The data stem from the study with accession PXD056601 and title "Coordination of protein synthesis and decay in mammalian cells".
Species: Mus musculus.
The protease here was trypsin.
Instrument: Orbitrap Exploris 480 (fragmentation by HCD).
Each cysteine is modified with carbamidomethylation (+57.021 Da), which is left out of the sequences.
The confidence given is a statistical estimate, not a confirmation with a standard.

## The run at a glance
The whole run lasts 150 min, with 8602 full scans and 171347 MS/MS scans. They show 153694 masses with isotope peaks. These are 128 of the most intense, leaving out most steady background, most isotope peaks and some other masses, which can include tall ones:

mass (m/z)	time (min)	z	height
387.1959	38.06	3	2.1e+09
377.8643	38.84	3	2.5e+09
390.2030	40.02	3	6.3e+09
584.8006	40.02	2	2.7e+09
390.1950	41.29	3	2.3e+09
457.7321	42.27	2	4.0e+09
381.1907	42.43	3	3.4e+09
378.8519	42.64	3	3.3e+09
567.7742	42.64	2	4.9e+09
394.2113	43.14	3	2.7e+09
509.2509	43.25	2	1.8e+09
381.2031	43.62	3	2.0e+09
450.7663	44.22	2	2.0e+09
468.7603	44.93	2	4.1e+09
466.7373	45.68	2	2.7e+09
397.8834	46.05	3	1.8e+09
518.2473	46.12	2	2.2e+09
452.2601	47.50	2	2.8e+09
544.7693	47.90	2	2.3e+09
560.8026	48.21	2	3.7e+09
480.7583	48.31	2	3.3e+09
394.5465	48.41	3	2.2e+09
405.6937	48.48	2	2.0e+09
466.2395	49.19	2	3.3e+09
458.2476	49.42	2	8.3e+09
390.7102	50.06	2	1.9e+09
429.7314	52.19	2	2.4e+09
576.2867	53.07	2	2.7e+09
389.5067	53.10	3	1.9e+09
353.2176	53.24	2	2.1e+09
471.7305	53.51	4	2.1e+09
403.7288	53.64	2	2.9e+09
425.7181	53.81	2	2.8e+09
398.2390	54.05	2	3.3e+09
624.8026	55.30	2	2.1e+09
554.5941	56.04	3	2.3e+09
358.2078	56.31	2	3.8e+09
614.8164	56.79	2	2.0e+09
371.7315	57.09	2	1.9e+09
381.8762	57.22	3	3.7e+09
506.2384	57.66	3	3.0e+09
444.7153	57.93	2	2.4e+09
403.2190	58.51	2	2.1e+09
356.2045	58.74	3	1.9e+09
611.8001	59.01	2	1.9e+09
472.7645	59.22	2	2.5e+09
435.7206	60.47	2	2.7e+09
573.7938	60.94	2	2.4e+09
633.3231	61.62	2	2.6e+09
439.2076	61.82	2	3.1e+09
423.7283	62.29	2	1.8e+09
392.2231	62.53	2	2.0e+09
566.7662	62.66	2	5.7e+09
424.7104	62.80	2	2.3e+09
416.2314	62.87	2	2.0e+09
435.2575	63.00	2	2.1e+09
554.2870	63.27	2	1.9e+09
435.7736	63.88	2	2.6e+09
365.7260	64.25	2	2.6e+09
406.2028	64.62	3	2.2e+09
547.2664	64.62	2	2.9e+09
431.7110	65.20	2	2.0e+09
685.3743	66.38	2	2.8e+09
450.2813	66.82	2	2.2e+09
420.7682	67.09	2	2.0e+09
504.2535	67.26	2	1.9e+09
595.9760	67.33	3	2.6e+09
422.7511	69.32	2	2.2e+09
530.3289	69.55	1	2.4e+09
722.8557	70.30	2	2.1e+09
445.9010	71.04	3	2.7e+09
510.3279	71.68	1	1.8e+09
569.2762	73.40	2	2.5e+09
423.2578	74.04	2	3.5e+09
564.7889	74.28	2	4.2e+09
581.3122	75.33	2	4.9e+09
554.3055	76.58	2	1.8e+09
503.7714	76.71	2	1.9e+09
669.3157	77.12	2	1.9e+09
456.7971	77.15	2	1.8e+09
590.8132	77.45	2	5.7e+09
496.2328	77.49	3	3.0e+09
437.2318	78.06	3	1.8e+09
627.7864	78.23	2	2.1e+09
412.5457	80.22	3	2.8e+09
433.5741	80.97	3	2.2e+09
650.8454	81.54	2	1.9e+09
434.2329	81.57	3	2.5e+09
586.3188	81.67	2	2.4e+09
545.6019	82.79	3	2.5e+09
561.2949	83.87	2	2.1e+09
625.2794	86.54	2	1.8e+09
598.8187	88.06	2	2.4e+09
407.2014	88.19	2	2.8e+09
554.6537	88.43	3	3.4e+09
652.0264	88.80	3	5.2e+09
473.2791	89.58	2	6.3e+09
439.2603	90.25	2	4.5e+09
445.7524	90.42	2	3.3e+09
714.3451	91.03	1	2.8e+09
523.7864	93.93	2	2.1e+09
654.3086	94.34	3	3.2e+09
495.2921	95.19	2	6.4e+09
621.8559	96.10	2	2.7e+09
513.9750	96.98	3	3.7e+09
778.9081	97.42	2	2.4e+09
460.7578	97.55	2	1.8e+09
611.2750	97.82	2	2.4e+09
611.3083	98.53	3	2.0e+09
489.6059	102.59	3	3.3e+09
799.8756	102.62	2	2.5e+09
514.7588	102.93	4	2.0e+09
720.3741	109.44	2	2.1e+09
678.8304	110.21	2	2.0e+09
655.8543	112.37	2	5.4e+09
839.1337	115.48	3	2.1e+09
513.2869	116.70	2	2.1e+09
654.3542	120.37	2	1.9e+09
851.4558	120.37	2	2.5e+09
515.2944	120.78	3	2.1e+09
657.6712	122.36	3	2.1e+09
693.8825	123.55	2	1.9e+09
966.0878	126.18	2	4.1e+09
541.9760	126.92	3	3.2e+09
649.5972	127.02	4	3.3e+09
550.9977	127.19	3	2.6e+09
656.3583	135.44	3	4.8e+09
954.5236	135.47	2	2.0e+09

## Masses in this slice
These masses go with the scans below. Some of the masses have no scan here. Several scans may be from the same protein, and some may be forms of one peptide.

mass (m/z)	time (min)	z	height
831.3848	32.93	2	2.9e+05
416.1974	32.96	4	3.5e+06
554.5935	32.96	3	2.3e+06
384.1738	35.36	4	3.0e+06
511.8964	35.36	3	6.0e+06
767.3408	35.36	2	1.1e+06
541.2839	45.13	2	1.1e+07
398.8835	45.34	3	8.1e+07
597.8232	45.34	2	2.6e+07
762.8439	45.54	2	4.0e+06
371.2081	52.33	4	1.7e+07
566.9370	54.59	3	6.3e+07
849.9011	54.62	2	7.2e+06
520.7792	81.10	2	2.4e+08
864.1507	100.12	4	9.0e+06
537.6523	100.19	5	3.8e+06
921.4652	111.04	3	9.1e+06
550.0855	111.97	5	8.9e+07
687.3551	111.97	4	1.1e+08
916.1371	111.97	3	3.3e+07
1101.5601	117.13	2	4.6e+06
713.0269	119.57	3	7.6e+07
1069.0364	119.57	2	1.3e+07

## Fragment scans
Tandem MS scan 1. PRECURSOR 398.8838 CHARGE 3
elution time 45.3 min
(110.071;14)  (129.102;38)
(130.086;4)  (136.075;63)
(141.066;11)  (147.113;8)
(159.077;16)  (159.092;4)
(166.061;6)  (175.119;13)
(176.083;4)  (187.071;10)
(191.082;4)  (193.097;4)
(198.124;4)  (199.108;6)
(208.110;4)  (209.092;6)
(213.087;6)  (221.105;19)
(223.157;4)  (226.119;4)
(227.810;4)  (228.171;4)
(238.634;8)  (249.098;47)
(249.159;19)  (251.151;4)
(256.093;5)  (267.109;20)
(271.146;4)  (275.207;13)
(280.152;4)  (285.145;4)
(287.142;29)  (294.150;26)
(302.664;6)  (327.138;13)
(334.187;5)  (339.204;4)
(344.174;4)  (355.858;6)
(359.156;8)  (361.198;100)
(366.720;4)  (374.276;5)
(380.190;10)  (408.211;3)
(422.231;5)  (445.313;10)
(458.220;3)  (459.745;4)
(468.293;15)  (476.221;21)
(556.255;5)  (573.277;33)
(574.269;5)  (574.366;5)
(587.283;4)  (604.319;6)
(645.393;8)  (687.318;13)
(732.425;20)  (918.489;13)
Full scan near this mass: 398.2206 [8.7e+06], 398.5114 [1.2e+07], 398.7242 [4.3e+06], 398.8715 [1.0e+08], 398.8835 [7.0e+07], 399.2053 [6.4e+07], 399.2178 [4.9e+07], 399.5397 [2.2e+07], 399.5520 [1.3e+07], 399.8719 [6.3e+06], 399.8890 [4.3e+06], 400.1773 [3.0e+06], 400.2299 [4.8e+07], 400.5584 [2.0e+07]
Peptide: IYGESAEAVKK
Chance of being right: 99%
From: RNA-binding protein FXR1 (Fxr1, Q61584)
Peaks accounted for: y1 = 147.113; y2 = 275.207; y3 = 374.276; y4 = 445.313; y4++ = 223.157; y6 = 645.393; y7 = 732.425; y7++ = 366.720; y9 = 918.489; y9++ = 459.745; y1-H2O = 129.102; y1-NH3 = 130.086; y8-H2O++ = 422.231; a2 = 249.159; int. SAEA = 359.156; imm(Y) = 136.075
Another precursor seems to contribute: EHIKNPDWR, charge 3, m/z 398.87; its peaks: y1 = 175.119; b2 = 267.109; y2 = 361.198; b3 = 380.190; y3 = 476.221; y4 = 573.277; y5 = 687.318

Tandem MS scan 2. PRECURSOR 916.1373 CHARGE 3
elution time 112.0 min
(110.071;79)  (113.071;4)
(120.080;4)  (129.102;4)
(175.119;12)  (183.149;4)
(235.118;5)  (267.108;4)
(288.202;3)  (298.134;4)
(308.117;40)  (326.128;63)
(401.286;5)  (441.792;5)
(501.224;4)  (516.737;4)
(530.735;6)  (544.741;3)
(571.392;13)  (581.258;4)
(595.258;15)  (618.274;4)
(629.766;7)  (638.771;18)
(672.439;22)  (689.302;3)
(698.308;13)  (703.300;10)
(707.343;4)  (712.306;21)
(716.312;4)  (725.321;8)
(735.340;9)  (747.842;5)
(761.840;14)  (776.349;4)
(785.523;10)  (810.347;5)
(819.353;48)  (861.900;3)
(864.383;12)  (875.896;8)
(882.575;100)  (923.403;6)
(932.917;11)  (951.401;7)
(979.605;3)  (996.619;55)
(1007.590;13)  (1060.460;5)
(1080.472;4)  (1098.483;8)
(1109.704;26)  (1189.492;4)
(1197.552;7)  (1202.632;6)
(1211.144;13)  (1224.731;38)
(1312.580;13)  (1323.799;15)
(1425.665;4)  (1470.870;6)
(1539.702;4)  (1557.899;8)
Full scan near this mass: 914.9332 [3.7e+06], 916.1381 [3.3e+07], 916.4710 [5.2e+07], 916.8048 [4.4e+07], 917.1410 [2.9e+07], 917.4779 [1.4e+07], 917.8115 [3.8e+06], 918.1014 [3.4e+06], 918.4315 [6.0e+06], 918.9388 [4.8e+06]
Peptide: GMHPNKEEHESFVDINPLTGIILR
Chance of being right: 99%
From: Lysosome membrane protein 2 (Scarb2, O35114)
Peaks accounted for: y1 = 175.119; y2 = 288.202; y3 = 401.286; y5 = 571.392; y6 = 672.439; y7 = 785.523; y8 = 882.575; y8++ = 441.792; y9 = 996.619; y10 = 1109.704; y11 = 1224.731; y12 = 1323.799; y13 = 1470.870; y14 = 1557.899; y21++ = 1211.144; b3 = 326.128; b8 = 923.403; b9 = 1060.460; b9++ = 530.735; b10++ = 595.258; b11++ = 638.771; b12++ = 712.306; b13++ = 761.840; b14++ = 819.353; b15++ = 875.896; b16++ = 932.917; y21-NH3++ = 1202.632; b3-H2O = 308.117; b7-H2O = 776.349; b11-H2O++ = 629.766; b12-H2O++ = 703.300; b14-H2O++ = 810.347; a3 = 298.134; int. HP = 235.118; int. EH = 267.108; int. PNKEEH = 735.340; imm(H) = 110.071; imm(F) = 120.080

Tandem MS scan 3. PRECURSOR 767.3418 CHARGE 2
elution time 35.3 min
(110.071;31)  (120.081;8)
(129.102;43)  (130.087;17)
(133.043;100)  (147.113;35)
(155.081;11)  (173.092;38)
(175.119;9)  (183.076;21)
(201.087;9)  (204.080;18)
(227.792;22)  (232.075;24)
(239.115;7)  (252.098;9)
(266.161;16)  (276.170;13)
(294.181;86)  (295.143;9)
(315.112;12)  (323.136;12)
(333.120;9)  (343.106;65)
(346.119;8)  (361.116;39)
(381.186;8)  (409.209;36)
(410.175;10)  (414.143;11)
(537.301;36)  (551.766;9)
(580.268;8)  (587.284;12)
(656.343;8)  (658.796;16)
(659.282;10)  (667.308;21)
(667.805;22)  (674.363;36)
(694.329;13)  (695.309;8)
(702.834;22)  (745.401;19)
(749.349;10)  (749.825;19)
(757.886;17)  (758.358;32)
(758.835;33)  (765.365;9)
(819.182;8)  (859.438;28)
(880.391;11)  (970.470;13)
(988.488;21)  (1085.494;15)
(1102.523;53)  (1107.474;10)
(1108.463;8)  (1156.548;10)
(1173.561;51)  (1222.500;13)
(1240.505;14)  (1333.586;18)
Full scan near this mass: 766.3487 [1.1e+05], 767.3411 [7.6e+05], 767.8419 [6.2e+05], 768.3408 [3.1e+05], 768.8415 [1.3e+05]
Peptide: EACANENAHKDFK
Chance of being right: 99%
From: RNA-binding protein FXR1 (Fxr1, Q61584)
Peaks accounted for: y1 = 147.113; y2 = 294.181; y3 = 409.209; y4 = 537.301; y5 = 674.363; y6 = 745.401; y7 = 859.438; y8 = 988.488; y9 = 1102.523; y9++ = 551.766; y10 = 1173.561; y10++ = 587.284; y11 = 1333.586; y11++ = 667.308; b2 = 201.087; b3 = 361.116; b11 = 1240.505; y1-H2O = 129.102; y1-NH3 = 130.087; y2-H2O = 276.170; y5-H2O = 656.343; y8-H2O = 970.470; y9-NH3 = 1085.494; y10-NH3 = 1156.548; y11-NH3++ = 658.796; b2-H2O = 183.076; b3-H2O = 343.106; b4-H2O = 414.143; b10-H2O = 1107.474; b10-NH3 = 1108.463; b11-H2O = 1222.500; a2 = 173.092; a3 = 333.120; precursor-NH3++ = 758.835; int. AC-CO = 204.080; int. AC = 232.075; int. HK = 266.161; int. CAN = 346.119; int. HKD = 381.186; imm(H) = 110.071; imm(F) = 120.081; imm(C(cam)) = 133.043; y11++ 13C = 667.805

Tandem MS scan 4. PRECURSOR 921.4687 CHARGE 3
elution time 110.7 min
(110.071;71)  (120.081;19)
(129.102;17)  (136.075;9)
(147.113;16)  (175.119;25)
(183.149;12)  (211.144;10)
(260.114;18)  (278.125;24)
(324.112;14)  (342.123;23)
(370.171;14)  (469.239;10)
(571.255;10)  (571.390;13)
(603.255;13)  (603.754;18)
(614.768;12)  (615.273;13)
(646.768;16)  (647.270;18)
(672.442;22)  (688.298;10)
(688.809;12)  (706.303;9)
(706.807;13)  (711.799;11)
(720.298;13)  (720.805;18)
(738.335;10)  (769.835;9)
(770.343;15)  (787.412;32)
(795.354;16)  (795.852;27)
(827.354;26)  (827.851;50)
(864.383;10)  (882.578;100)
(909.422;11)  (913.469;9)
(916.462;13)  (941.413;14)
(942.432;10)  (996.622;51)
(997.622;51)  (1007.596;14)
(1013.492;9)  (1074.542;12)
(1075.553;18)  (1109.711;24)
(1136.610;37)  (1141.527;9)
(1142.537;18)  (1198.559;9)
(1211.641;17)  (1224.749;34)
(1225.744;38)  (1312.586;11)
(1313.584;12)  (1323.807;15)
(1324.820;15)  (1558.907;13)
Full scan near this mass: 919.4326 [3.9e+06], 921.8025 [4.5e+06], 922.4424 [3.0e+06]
Compared with scan 2, this peptide measures about 15.99 Da heavier. The peaks in common include scan 2's y1, y5, y6, y8, y9, y10, y11 and y12. Moved by the same mass, divided by the ion's charge: scan 2's b3 to 342.123, b10++ to 603.255, b11++ to 646.768, b12++ to 720.298, b13++ to 769.835.
Peptide: GM(ox)HPNKEEHESFVDINPLTGIILR
Chance of being right: 90%
From: Lysosome membrane protein 2 (Scarb2, O35114)
Peaks accounted for: y1 = 175.119; y5 = 571.390; y6 = 672.442; y8 = 882.578; y9 = 996.622; y10 = 1109.711; y11 = 1224.749; y12 = 1323.807; b3 = 342.123; b10++ = 603.255; b11++ = 646.768; b12++ = 720.298; b13++ = 769.835; b14++ = 827.354; b3-CH4SO = 278.125; b3-H2O = 324.112; b12-NH3++ = 711.799; int. PNKE = 469.239; imm(H) = 110.071; imm(F) = 120.081; b10++ 13C = 603.754; b11++ 13C = 647.270; b12++ 13C = 720.805; b13++ 13C = 770.343; b14++ 13C = 827.851; y9 13C = 997.622; y11 13C = 1225.744; y12 13C = 1324.820

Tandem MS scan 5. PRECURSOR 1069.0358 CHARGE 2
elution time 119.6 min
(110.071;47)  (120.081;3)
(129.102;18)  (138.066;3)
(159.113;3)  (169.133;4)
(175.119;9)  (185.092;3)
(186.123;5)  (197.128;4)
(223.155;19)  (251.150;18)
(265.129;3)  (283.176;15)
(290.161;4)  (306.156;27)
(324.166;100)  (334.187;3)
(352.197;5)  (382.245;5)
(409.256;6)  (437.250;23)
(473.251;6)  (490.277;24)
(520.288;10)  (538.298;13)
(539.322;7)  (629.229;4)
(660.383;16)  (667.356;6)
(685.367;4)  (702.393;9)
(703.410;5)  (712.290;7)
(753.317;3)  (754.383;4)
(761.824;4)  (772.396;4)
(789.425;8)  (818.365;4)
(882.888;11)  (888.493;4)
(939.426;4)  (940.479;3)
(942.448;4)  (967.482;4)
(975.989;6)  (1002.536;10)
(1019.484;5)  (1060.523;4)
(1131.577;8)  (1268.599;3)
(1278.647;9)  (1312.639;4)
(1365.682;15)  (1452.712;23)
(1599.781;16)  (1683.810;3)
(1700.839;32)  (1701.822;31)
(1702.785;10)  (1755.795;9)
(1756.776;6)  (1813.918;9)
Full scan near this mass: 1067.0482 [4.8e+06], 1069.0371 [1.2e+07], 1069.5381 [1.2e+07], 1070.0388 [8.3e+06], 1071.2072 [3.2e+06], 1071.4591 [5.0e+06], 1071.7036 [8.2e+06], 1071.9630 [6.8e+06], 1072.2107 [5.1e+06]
Peptide: SVHITFSSFENVEGLPAFR
Chance of being right: 99%
From: Lysosome membrane protein 2 (Scarb2, O35114)
Peaks accounted for: y1 = 175.119; y4 = 490.277; y6 = 660.383; y7 = 789.425; y8 = 888.493; y9 = 1002.536; y10 = 1131.577; y11 = 1278.647; y12 = 1365.682; y13 = 1452.712; y14 = 1599.781; y15 = 1700.839; y16 = 1813.918; y17++ = 975.989; b3 = 324.166; b4 = 437.250; b5 = 538.298; b6 = 685.367; b7 = 772.396; y4-NH3 = 473.251; y15-NH3 = 1683.810; y17-NH3++ = 967.482; b3-H2O = 306.156; b5-H2O = 520.288; b6-H2O = 667.356; b7-H2O = 754.383; a2 = 159.113; a4 = 409.256; precursor-NH3++ = 1060.523; int. HI-CO = 223.155; int. HI = 251.150; int. HIT-H2O = 334.187; int. HIT = 352.197; imm(H) = 110.071; imm(F) = 120.081

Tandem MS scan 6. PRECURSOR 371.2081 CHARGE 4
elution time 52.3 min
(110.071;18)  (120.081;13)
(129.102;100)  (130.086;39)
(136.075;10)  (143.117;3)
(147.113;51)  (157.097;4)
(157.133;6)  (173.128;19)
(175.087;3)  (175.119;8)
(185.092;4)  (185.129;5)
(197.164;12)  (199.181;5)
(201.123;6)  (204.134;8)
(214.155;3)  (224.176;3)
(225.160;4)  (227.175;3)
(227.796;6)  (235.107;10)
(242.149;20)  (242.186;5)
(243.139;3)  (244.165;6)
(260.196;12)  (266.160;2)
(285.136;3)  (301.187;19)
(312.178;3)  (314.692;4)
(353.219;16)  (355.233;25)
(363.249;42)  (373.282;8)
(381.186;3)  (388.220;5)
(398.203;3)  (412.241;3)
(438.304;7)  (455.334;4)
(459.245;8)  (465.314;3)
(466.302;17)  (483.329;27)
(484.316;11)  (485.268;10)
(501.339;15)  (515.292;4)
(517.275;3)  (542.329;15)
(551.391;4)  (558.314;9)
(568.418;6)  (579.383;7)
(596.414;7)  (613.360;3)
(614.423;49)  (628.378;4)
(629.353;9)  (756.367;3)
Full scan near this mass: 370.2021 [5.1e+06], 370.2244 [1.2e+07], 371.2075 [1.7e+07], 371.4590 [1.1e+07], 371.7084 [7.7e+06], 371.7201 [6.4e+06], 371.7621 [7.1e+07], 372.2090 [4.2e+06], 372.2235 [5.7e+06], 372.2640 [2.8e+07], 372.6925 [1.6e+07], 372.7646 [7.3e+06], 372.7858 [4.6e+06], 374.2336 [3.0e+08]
Peptide: DFHKDILKPSPGK
Chance of being right: 99%
From: Sodium- and chloride-dependent taurine transporter (Slc6a6, O35316)
Peaks accounted for: y1 = 147.113; y2 = 204.134; y3 = 301.187; y4 = 388.220; y5 = 485.268; y5++ = 243.139; y6 = 613.360; b6 = 756.367; y1-H2O = 129.102; y1-NH3 = 130.086; a2 = 235.107; int. HKD = 381.186; imm(H) = 110.071; imm(F) = 120.081

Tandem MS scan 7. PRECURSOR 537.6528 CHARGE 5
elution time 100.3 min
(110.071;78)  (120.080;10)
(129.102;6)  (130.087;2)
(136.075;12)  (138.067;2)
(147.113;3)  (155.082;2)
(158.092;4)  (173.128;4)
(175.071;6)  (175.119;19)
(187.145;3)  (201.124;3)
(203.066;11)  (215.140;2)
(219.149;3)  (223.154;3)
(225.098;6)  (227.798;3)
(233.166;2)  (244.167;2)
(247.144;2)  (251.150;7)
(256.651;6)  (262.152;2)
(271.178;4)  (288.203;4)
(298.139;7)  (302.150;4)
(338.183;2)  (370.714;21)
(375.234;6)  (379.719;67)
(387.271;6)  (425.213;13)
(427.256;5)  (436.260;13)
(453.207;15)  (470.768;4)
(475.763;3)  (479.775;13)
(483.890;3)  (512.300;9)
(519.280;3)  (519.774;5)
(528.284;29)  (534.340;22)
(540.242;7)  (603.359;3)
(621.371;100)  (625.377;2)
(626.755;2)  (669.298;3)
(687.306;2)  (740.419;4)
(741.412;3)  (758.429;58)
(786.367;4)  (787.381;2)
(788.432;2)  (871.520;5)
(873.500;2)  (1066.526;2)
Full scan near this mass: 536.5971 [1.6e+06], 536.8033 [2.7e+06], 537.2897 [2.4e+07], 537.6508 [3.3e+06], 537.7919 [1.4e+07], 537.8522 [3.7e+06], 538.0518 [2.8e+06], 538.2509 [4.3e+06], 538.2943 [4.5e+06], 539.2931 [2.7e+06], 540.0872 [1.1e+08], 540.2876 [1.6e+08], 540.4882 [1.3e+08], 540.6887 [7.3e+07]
Peptide: PGFVHSDGTISHHDMYDYLHLSR
Chance of being right: 95%
From: Platelet-activating factor acetylhydrolase IB subunit alpha1 (Pafah1b3, Q61205)
Peaks accounted for: y1 = 175.119; y2 = 262.152; y3 = 375.234; y4 = 512.300; y4++ = 256.651; y5 = 625.377; y6 = 788.432; y8 = 1066.526; y11+++ = 483.890; y17+++ = 687.306; b2 = 155.082; b3 = 302.150; b15+++ = 540.242; y1-NH3 = 158.092; int. ISH = 338.183; imm(H) = 110.071; imm(F) = 120.080; imm(Y) = 136.075

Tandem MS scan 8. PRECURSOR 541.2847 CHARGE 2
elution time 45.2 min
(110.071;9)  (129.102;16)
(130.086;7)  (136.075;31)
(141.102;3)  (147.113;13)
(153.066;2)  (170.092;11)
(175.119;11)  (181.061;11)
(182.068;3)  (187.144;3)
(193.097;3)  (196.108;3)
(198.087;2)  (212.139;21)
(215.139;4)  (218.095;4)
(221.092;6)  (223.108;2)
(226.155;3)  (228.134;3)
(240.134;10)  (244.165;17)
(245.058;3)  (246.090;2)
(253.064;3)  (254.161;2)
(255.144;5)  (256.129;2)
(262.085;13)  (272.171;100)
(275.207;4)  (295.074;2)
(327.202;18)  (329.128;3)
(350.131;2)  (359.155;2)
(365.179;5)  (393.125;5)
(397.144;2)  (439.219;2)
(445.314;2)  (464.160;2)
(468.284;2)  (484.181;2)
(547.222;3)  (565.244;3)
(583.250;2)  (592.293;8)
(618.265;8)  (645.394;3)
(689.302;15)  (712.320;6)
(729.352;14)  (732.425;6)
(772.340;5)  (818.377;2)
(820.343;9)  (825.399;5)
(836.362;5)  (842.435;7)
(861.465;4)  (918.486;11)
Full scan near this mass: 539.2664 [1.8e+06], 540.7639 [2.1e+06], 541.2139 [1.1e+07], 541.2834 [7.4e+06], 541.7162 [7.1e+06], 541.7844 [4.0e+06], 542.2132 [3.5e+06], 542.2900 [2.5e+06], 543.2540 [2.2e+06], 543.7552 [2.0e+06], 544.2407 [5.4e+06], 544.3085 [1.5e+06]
Relative to scan 1, the neutral mass is about 113.07 Da lighter. The peaks in common include that scan's y1, y2, y4, y6, y7 and y9.
Peptide: YGESAEAVKK
Chance of being right: 90%
From: RNA-binding protein FXR1 (Fxr1, Q61584)
Peaks accounted for: y1 = 147.113; y2 = 275.207; y4 = 445.314; y6 = 645.394; y7 = 732.425; y8 = 861.465; y9 = 918.486; b2 = 221.092; b3 = 350.131; y1-H2O = 129.102; y1-NH3 = 130.086; a2 = 193.097; imm(Y) = 136.075

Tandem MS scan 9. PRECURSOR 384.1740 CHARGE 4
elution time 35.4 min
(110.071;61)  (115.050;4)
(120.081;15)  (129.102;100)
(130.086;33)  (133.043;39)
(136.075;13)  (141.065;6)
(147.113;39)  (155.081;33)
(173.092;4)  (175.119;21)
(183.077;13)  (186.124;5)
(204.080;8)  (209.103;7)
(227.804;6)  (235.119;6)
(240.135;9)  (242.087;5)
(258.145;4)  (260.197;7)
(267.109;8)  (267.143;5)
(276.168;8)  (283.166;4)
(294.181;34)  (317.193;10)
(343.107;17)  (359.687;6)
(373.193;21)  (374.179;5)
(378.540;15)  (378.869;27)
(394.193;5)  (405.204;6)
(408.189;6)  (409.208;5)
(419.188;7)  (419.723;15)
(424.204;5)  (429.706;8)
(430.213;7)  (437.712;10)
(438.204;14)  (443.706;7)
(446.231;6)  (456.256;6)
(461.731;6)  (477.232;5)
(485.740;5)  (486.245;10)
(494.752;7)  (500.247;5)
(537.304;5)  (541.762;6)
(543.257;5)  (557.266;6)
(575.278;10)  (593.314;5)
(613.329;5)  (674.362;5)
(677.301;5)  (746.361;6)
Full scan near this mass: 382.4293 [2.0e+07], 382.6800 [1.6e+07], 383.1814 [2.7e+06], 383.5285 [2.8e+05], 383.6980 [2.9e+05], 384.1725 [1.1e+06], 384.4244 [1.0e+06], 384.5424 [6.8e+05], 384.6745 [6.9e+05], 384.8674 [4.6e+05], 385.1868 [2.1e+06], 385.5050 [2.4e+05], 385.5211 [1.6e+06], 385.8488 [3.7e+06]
The same neutral mass as scan 3, at another charge and at about the same time. Recurring here: scan 3's y1, y2, y3, y4 and y5.
Peptide: EACANENAHKDFK
Chance of being right: 99%
From: RNA-binding protein FXR1 (Fxr1, Q61584)
Peaks accounted for: y1 = 147.113; y2 = 294.181; y3 = 409.208; y4 = 537.304; y5 = 674.362; y1-H2O = 129.102; y1-NH3 = 130.086; y2-H2O = 276.168; y8-H2O++ = 485.740; y9-NH3++ = 543.257; b2-H2O = 183.077; b3-H2O = 343.107; a2 = 173.092; imm(H) = 110.071; imm(F) = 120.081; imm(C(cam)) = 133.043

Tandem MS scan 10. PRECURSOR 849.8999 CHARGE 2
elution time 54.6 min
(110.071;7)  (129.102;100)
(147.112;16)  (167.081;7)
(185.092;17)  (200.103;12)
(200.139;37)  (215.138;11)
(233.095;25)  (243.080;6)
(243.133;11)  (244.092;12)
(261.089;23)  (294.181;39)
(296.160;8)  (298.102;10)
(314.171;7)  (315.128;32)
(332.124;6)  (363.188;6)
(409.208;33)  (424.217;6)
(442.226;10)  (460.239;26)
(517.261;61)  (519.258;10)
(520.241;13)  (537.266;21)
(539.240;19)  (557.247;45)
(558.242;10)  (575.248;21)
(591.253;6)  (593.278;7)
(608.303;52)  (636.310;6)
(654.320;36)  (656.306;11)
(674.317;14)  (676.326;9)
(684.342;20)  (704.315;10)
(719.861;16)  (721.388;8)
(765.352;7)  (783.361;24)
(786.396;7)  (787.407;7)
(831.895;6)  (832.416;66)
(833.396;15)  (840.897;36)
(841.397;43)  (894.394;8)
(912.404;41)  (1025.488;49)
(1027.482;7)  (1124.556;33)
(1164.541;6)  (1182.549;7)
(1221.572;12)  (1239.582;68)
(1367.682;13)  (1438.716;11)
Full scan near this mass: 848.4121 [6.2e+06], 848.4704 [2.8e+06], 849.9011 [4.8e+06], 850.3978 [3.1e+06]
Peptide: EMAKDVIEEHGPSEK
Chance of being right: 99%
From: RNA-binding protein FXR1 (Fxr1, Q61584)
Peaks accounted for: y1 = 147.112; y3 = 363.188; y4 = 460.239; y5 = 517.261; y6 = 654.320; y7 = 783.361; y8 = 912.404; y9 = 1025.488; y10 = 1124.556; y12 = 1367.682; y12++ = 684.342; y13 = 1438.716; y13++ = 719.861; b2 = 261.089; b3 = 332.124; b5 = 575.248; b6 = 674.317; b7 = 787.407; b10 = 1182.549; y1-H2O = 129.102; y4-H2O = 442.226; y6-H2O = 636.310; y7-H2O = 765.352; y8-H2O = 894.394; b2-H2O = 243.080; b6-H2O = 656.306; b9-H2O = 1027.482; b10-H2O = 1164.541; a2 = 233.095; precursor-H2O++ = 840.897; precursor-NH3++ = 841.397; int. PS-H2O = 167.081; int. PS = 185.092; int. AK = 200.139; int. IE-CO = 215.138; int. IE = 243.133; imm(H) = 110.071

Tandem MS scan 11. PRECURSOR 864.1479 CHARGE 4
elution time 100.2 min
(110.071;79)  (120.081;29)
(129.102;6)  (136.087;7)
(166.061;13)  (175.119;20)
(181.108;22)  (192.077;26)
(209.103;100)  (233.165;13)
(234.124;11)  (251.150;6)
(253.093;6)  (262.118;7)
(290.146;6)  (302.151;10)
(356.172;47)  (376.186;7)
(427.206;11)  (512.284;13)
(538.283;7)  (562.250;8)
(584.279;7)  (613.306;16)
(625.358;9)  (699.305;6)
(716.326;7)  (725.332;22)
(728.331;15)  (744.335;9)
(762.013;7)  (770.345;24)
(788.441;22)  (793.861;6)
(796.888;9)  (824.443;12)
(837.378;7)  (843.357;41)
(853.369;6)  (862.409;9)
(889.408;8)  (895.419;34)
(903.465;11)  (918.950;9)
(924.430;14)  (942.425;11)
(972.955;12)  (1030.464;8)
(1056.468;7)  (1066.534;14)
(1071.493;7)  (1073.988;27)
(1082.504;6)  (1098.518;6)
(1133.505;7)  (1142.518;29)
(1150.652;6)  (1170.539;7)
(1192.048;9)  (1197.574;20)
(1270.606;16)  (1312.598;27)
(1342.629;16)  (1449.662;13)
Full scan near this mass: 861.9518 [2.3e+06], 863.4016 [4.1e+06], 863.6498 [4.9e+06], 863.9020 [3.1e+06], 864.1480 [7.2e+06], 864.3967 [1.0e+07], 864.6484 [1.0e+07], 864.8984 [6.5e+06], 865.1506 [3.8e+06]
Compared with scan 7, the neutral mass is about 769.33 Da heavier. Shared peaks include that scan's y1, y6 and y8. Shifted by that mass: scan 7's b2 to 924.430 (b9 here), b3 to 1071.493 (b10 here).
Peptide: AHFLDADPGFVHSDGTISHHDMYDYLHLSR
Chance of being right: 99%
From: Platelet-activating factor acetylhydrolase IB subunit alpha1 (Pafah1b3, Q61205)
Peaks accounted for: y1 = 175.119; y6 = 788.441; y7 = 903.465; y8 = 1066.534; y9 = 1197.574; y10 = 1312.598; y11 = 1449.662; y11++ = 725.332; y12++ = 793.861; y13++ = 837.378; y16++ = 972.955; y17++ = 1030.464; y18++ = 1073.988; y18+++ = 716.326; y19++ = 1142.518; y19+++ = 762.013; y20++ = 1192.048; y23++ = 1342.629; y23+++ = 895.419; y28+++ = 1082.504; b2 = 209.103; b3 = 356.172; b5 = 584.279; b7 = 770.345; b9 = 924.430; b10 = 1071.493; y19-H2O++ = 1133.505; a2 = 181.108; int. LH = 251.150; int. HD = 253.093; int. PGF = 302.151; int. FLD = 376.186; imm(H) = 110.071; imm(F) = 120.081

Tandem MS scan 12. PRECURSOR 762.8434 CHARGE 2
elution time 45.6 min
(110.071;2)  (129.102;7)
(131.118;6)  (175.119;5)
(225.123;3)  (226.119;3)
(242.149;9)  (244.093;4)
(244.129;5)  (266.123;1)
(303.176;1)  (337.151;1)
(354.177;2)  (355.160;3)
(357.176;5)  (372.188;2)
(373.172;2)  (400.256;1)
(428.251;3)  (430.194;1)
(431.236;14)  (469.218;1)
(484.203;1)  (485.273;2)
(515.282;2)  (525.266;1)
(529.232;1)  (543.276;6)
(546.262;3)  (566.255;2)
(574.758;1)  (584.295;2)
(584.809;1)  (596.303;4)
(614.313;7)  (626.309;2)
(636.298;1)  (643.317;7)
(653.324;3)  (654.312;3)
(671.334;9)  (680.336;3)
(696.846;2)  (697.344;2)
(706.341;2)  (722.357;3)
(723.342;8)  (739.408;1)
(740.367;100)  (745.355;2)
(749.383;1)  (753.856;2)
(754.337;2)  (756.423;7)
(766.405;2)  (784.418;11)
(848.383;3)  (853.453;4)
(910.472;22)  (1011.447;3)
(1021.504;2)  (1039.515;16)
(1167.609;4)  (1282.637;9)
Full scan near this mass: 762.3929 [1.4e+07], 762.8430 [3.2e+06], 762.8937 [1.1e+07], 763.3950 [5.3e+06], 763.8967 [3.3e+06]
Peptide: QTFHYGSQGQTDR
Chance of being right: 90%
From: Sialate O-acetylesterase (Siae, P70665)
Peaks accounted for: y1 = 175.119; y8 = 848.383; y9 = 1011.447; y10++ = 574.758; y10-NH3++ = 566.255; precursor-NH3++ = 754.337; imm(H) = 110.071

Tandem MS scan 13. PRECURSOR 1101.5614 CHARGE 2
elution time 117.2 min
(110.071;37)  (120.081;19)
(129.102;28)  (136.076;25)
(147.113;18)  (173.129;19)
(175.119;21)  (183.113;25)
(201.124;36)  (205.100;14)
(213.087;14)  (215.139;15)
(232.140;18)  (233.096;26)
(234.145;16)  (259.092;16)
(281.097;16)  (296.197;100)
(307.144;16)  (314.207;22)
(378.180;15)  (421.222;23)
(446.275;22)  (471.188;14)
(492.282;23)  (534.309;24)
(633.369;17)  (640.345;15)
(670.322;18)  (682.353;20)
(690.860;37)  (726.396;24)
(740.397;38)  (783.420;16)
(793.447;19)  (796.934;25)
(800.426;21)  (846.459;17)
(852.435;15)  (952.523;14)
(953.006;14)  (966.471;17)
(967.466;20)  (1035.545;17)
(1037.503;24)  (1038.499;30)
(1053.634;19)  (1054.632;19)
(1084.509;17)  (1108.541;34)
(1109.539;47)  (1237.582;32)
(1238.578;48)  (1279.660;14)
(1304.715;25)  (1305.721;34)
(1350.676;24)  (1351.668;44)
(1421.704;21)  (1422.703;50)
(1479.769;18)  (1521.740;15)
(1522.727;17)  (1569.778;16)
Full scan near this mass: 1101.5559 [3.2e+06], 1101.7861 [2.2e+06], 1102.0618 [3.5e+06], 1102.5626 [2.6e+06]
Peptide: VTLMNGALMKPSHVIVETMM
Chance of being right: 90%
From: Sodium- and chloride-dependent taurine transporter (Slc6a6, O35316)
Peaks accounted for: y2 = 281.097; b2 = 201.124; b3 = 314.207; b8 = 800.426; b13++ = 690.860; b14 = 1479.769; b14++ = 740.397; b15++ = 796.934; b16++ = 846.459; y14-NH3 = 1569.778; b2-H2O = 183.113; b3-H2O = 296.197; b7-NH3 = 670.322; b8-NH3 = 783.420; b13-NH3++ = 682.353; b18-H2O++ = 952.523; b18-NH3++ = 953.006; a2 = 173.129; int. PSHVIV = 633.369; imm(H) = 110.071
Another precursor seems to contribute: EMEENFALEAANYQDTIGR, charge 2, m/z 1101.00; its peaks: y1 = 175.119; y2 = 232.140; y9 = 1037.503; y10 = 1108.541; y11 = 1237.582; y13 = 1421.704

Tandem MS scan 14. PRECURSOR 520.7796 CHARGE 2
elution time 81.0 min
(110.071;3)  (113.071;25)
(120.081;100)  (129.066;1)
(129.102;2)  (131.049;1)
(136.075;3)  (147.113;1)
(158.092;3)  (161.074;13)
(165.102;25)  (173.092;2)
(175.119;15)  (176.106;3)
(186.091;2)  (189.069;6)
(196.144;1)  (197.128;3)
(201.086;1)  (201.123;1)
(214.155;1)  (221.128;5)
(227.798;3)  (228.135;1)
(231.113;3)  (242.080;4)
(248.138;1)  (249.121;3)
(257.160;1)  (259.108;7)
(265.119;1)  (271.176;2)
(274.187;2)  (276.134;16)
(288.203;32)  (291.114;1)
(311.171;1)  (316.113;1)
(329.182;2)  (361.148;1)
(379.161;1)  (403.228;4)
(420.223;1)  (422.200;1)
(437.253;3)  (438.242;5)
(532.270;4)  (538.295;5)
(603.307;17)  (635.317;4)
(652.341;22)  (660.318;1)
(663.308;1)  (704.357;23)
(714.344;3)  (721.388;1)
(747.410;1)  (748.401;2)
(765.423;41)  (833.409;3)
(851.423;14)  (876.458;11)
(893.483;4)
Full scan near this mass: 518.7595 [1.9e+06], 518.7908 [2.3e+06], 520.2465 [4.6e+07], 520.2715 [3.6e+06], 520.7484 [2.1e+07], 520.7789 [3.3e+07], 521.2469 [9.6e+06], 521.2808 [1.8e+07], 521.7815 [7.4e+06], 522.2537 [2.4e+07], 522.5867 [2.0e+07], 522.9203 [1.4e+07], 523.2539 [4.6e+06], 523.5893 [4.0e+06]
Peptide: FQINTYVR
Chance of being right: 99%
From: Lysosome membrane protein 2 (Scarb2, O35114)
Peaks accounted for: y1 = 175.119; y2 = 274.187; y3 = 437.253; y4 = 538.295; y5 = 652.341; y6 = 765.423; y7 = 893.483; b2 = 276.134; y1-NH3 = 158.092; y2-NH3 = 257.160; y3-NH3 = 420.223; y5-NH3 = 635.317; y6-H2O = 747.410; y6-NH3 = 748.401; y7-NH3 = 876.458; y7-H2O++ = 438.242; b2-NH3 = 259.108; a2 = 248.138; int. IN = 228.135; int. TY = 265.119; int. INT-H2O = 311.171; int. INT = 329.182; int. NTY-H2O = 361.148; int. NTY = 379.161; imm(F) = 120.081; imm(Y) = 136.075
Another precursor seems to contribute: GMFTAEDLR, charge 2, m/z 520.25; its peaks: b2 = 189.069; y2 = 288.203; y3 = 403.228; y4 = 532.270; y5 = 603.307; y6 = 704.357; y7 = 851.423

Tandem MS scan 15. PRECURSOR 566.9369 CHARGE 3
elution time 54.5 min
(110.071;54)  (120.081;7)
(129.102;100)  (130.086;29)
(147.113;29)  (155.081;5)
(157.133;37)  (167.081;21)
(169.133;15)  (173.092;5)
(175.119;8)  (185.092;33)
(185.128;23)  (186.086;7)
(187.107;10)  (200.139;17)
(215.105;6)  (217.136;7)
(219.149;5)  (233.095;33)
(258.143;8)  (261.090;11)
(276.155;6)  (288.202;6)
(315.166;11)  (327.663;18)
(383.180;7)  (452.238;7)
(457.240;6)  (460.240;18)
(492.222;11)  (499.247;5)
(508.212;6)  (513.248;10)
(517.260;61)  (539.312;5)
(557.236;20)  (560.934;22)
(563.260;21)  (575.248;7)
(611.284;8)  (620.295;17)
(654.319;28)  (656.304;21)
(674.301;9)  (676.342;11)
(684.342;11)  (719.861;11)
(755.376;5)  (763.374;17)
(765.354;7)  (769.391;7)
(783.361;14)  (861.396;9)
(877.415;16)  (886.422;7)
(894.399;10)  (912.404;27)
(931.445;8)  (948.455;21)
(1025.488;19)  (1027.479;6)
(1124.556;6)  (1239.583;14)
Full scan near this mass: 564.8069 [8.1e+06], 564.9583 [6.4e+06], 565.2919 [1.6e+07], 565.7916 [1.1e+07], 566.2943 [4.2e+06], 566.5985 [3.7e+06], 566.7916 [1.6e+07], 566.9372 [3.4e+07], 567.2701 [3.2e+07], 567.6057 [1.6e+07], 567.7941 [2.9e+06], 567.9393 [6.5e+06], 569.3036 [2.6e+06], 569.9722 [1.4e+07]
Same neutral mass as scan 10, at another charge and at about the same time. The peaks in common include that scan's y5, y6, y7, y8, y9, y10, y12++ and y13++.
Peptide: EMAKDVIEEHGPSEK
Chance of being right: 99%
From: RNA-binding protein FXR1 (Fxr1, Q61584)
Peaks accounted for: y1 = 147.113; y2 = 276.155; y4 = 460.240; y5 = 517.260; y6 = 654.319; y6++ = 327.663; y7 = 783.361; y8 = 912.404; y9 = 1025.488; y9++ = 513.248; y10 = 1124.556; y12++ = 684.342; y13++ = 719.861; b2 = 261.090; b5 = 575.248; y1-H2O = 129.102; y1-NH3 = 130.086; y2-H2O = 258.143; y3-H2O++ = 173.092; y5-H2O = 499.247; y7-H2O = 765.354; y7-H2O++ = 383.180; y8-H2O = 894.399; b5-H2O = 557.236; b6-H2O = 656.304; b7-H2O = 769.391; b9-H2O = 1027.479; b11-H2O++ = 611.284; a2 = 233.095; precursor-H2O+++ = 560.934; int. GP = 155.081; int. PS-H2O = 167.081; int. PS = 185.092; int. AK = 200.139; int. AKD = 315.166; imm(H) = 110.071

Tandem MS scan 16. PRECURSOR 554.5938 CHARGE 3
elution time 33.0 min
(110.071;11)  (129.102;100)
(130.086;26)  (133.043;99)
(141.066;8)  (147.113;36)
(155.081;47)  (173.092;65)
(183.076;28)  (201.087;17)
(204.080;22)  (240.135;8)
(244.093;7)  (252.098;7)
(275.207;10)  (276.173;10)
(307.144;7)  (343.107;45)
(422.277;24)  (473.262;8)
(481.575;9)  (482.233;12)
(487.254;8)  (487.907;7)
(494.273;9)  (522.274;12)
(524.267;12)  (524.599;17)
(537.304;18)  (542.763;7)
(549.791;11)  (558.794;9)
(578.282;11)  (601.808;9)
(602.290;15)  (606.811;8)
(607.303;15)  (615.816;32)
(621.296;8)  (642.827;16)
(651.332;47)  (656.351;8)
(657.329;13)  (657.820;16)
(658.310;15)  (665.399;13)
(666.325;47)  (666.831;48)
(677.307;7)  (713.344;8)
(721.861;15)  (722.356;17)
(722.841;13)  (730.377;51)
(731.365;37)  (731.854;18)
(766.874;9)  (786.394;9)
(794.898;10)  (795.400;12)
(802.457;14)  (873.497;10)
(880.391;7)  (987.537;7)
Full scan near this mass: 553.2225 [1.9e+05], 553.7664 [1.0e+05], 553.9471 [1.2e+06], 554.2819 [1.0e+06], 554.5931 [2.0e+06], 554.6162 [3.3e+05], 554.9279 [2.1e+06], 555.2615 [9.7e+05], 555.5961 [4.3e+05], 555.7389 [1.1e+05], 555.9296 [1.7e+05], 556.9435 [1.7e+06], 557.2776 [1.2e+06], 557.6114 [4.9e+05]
Compared with scan 3, the neutral mass is about 128.09 Da heavier. Shared peaks include scan 3's b2 and y1. Shifted by that mass: scan 3's y2 to 422.277 (y3 here), y3 to 537.304 (y4 here), y4 to 665.399 (y5 here), y5 to 802.457 (y6 here), y6 to 873.497 (y7 here).
Peptide: EACANENAHKDFKK
Chance of being right: 99%
From: RNA-binding protein FXR1 (Fxr1, Q61584)
Peaks accounted for: y1 = 147.113; y2 = 275.207; y3 = 422.277; y4 = 537.304; y5 = 665.399; y6 = 802.457; y7 = 873.497; y8 = 987.537; y8++ = 494.273; y9++ = 558.794; y10++ = 615.816; y11++ = 651.332; y13++ = 766.874; b2 = 201.087; y1-H2O = 129.102; y1-NH3 = 130.086; y9-H2O++ = 549.791; y10-H2O++ = 606.811; y10-NH3++ = 607.303; y11-NH3++ = 642.827; y12-NH3++ = 722.841; b2-H2O = 183.076; b3-H2O = 343.107; a2 = 173.092; imm(H) = 110.071; imm(C(cam)) = 133.043

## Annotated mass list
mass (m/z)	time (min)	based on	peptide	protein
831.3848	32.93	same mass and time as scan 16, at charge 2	EACANENAHKDFKK	Fxr1
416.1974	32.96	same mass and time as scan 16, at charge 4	EACANENAHKDFKK	Fxr1
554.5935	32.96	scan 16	EACANENAHKDFKK	Fxr1
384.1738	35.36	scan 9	EACANENAHKDFK	Fxr1
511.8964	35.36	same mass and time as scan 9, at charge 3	EACANENAHKDFK	Fxr1
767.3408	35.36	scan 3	EACANENAHKDFK	Fxr1
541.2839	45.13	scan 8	YGESAEAVKK	Fxr1
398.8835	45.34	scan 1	IYGESAEAVKK	Fxr1
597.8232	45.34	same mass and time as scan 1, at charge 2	IYGESAEAVKK	Fxr1
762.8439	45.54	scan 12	QTFHYGSQGQTDR	Siae
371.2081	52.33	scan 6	DFHKDILKPSPGK	Slc6a6
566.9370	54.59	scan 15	EMAKDVIEEHGPSEK	Fxr1
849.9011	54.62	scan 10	EMAKDVIEEHGPSEK	Fxr1
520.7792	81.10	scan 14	FQINTYVR	Scarb2
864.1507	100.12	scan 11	AHFLDADPGFVHSDGTISHHDMYDYLHLSR	Pafah1b3
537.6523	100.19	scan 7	PGFVHSDGTISHHDMYDYLHLSR	Pafah1b3
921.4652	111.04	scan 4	GM(ox)HPNKEEHESFVDINPLTGIILR	Scarb2
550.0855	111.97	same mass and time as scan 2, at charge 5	GMHPNKEEHESFVDINPLTGIILR	Scarb2
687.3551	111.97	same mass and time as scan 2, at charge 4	GMHPNKEEHESFVDINPLTGIILR	Scarb2
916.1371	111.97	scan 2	GMHPNKEEHESFVDINPLTGIILR	Scarb2
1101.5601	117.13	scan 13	VTLMNGALMKPSHVIVETMM	Slc6a6
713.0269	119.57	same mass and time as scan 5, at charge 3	SVHITFSSFENVEGLPAFR	Scarb2
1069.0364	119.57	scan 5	SVHITFSSFENVEGLPAFR	Scarb2

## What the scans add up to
- Scans 1, 3, 8, 9, 10, 15 and 16: 5 peptides of RNA-binding protein FXR1 (Fxr1, Q61584). These scans cover residues 139-152, 264-274 and 620-634 of its 677 residues.
- Scans 2, 4, 5 and 14: 3 peptides of Lysosome membrane protein 2 (Scarb2, O35114). These scans cover residues 276-294, 355-378 and 383-390 of its 478 residues.
- Scans 6 and 13: 2 peptides of Sodium- and chloride-dependent taurine transporter (Slc6a6, O35316). These scans cover residues 12-24 and 602-621 of its 621 residues.
- Scans 7 and 11: 2 peptides of Platelet-activating factor acetylhydrolase IB subunit alpha1 (Pafah1b3, Q61205). These scans cover residues 170-199 of its 232 residues.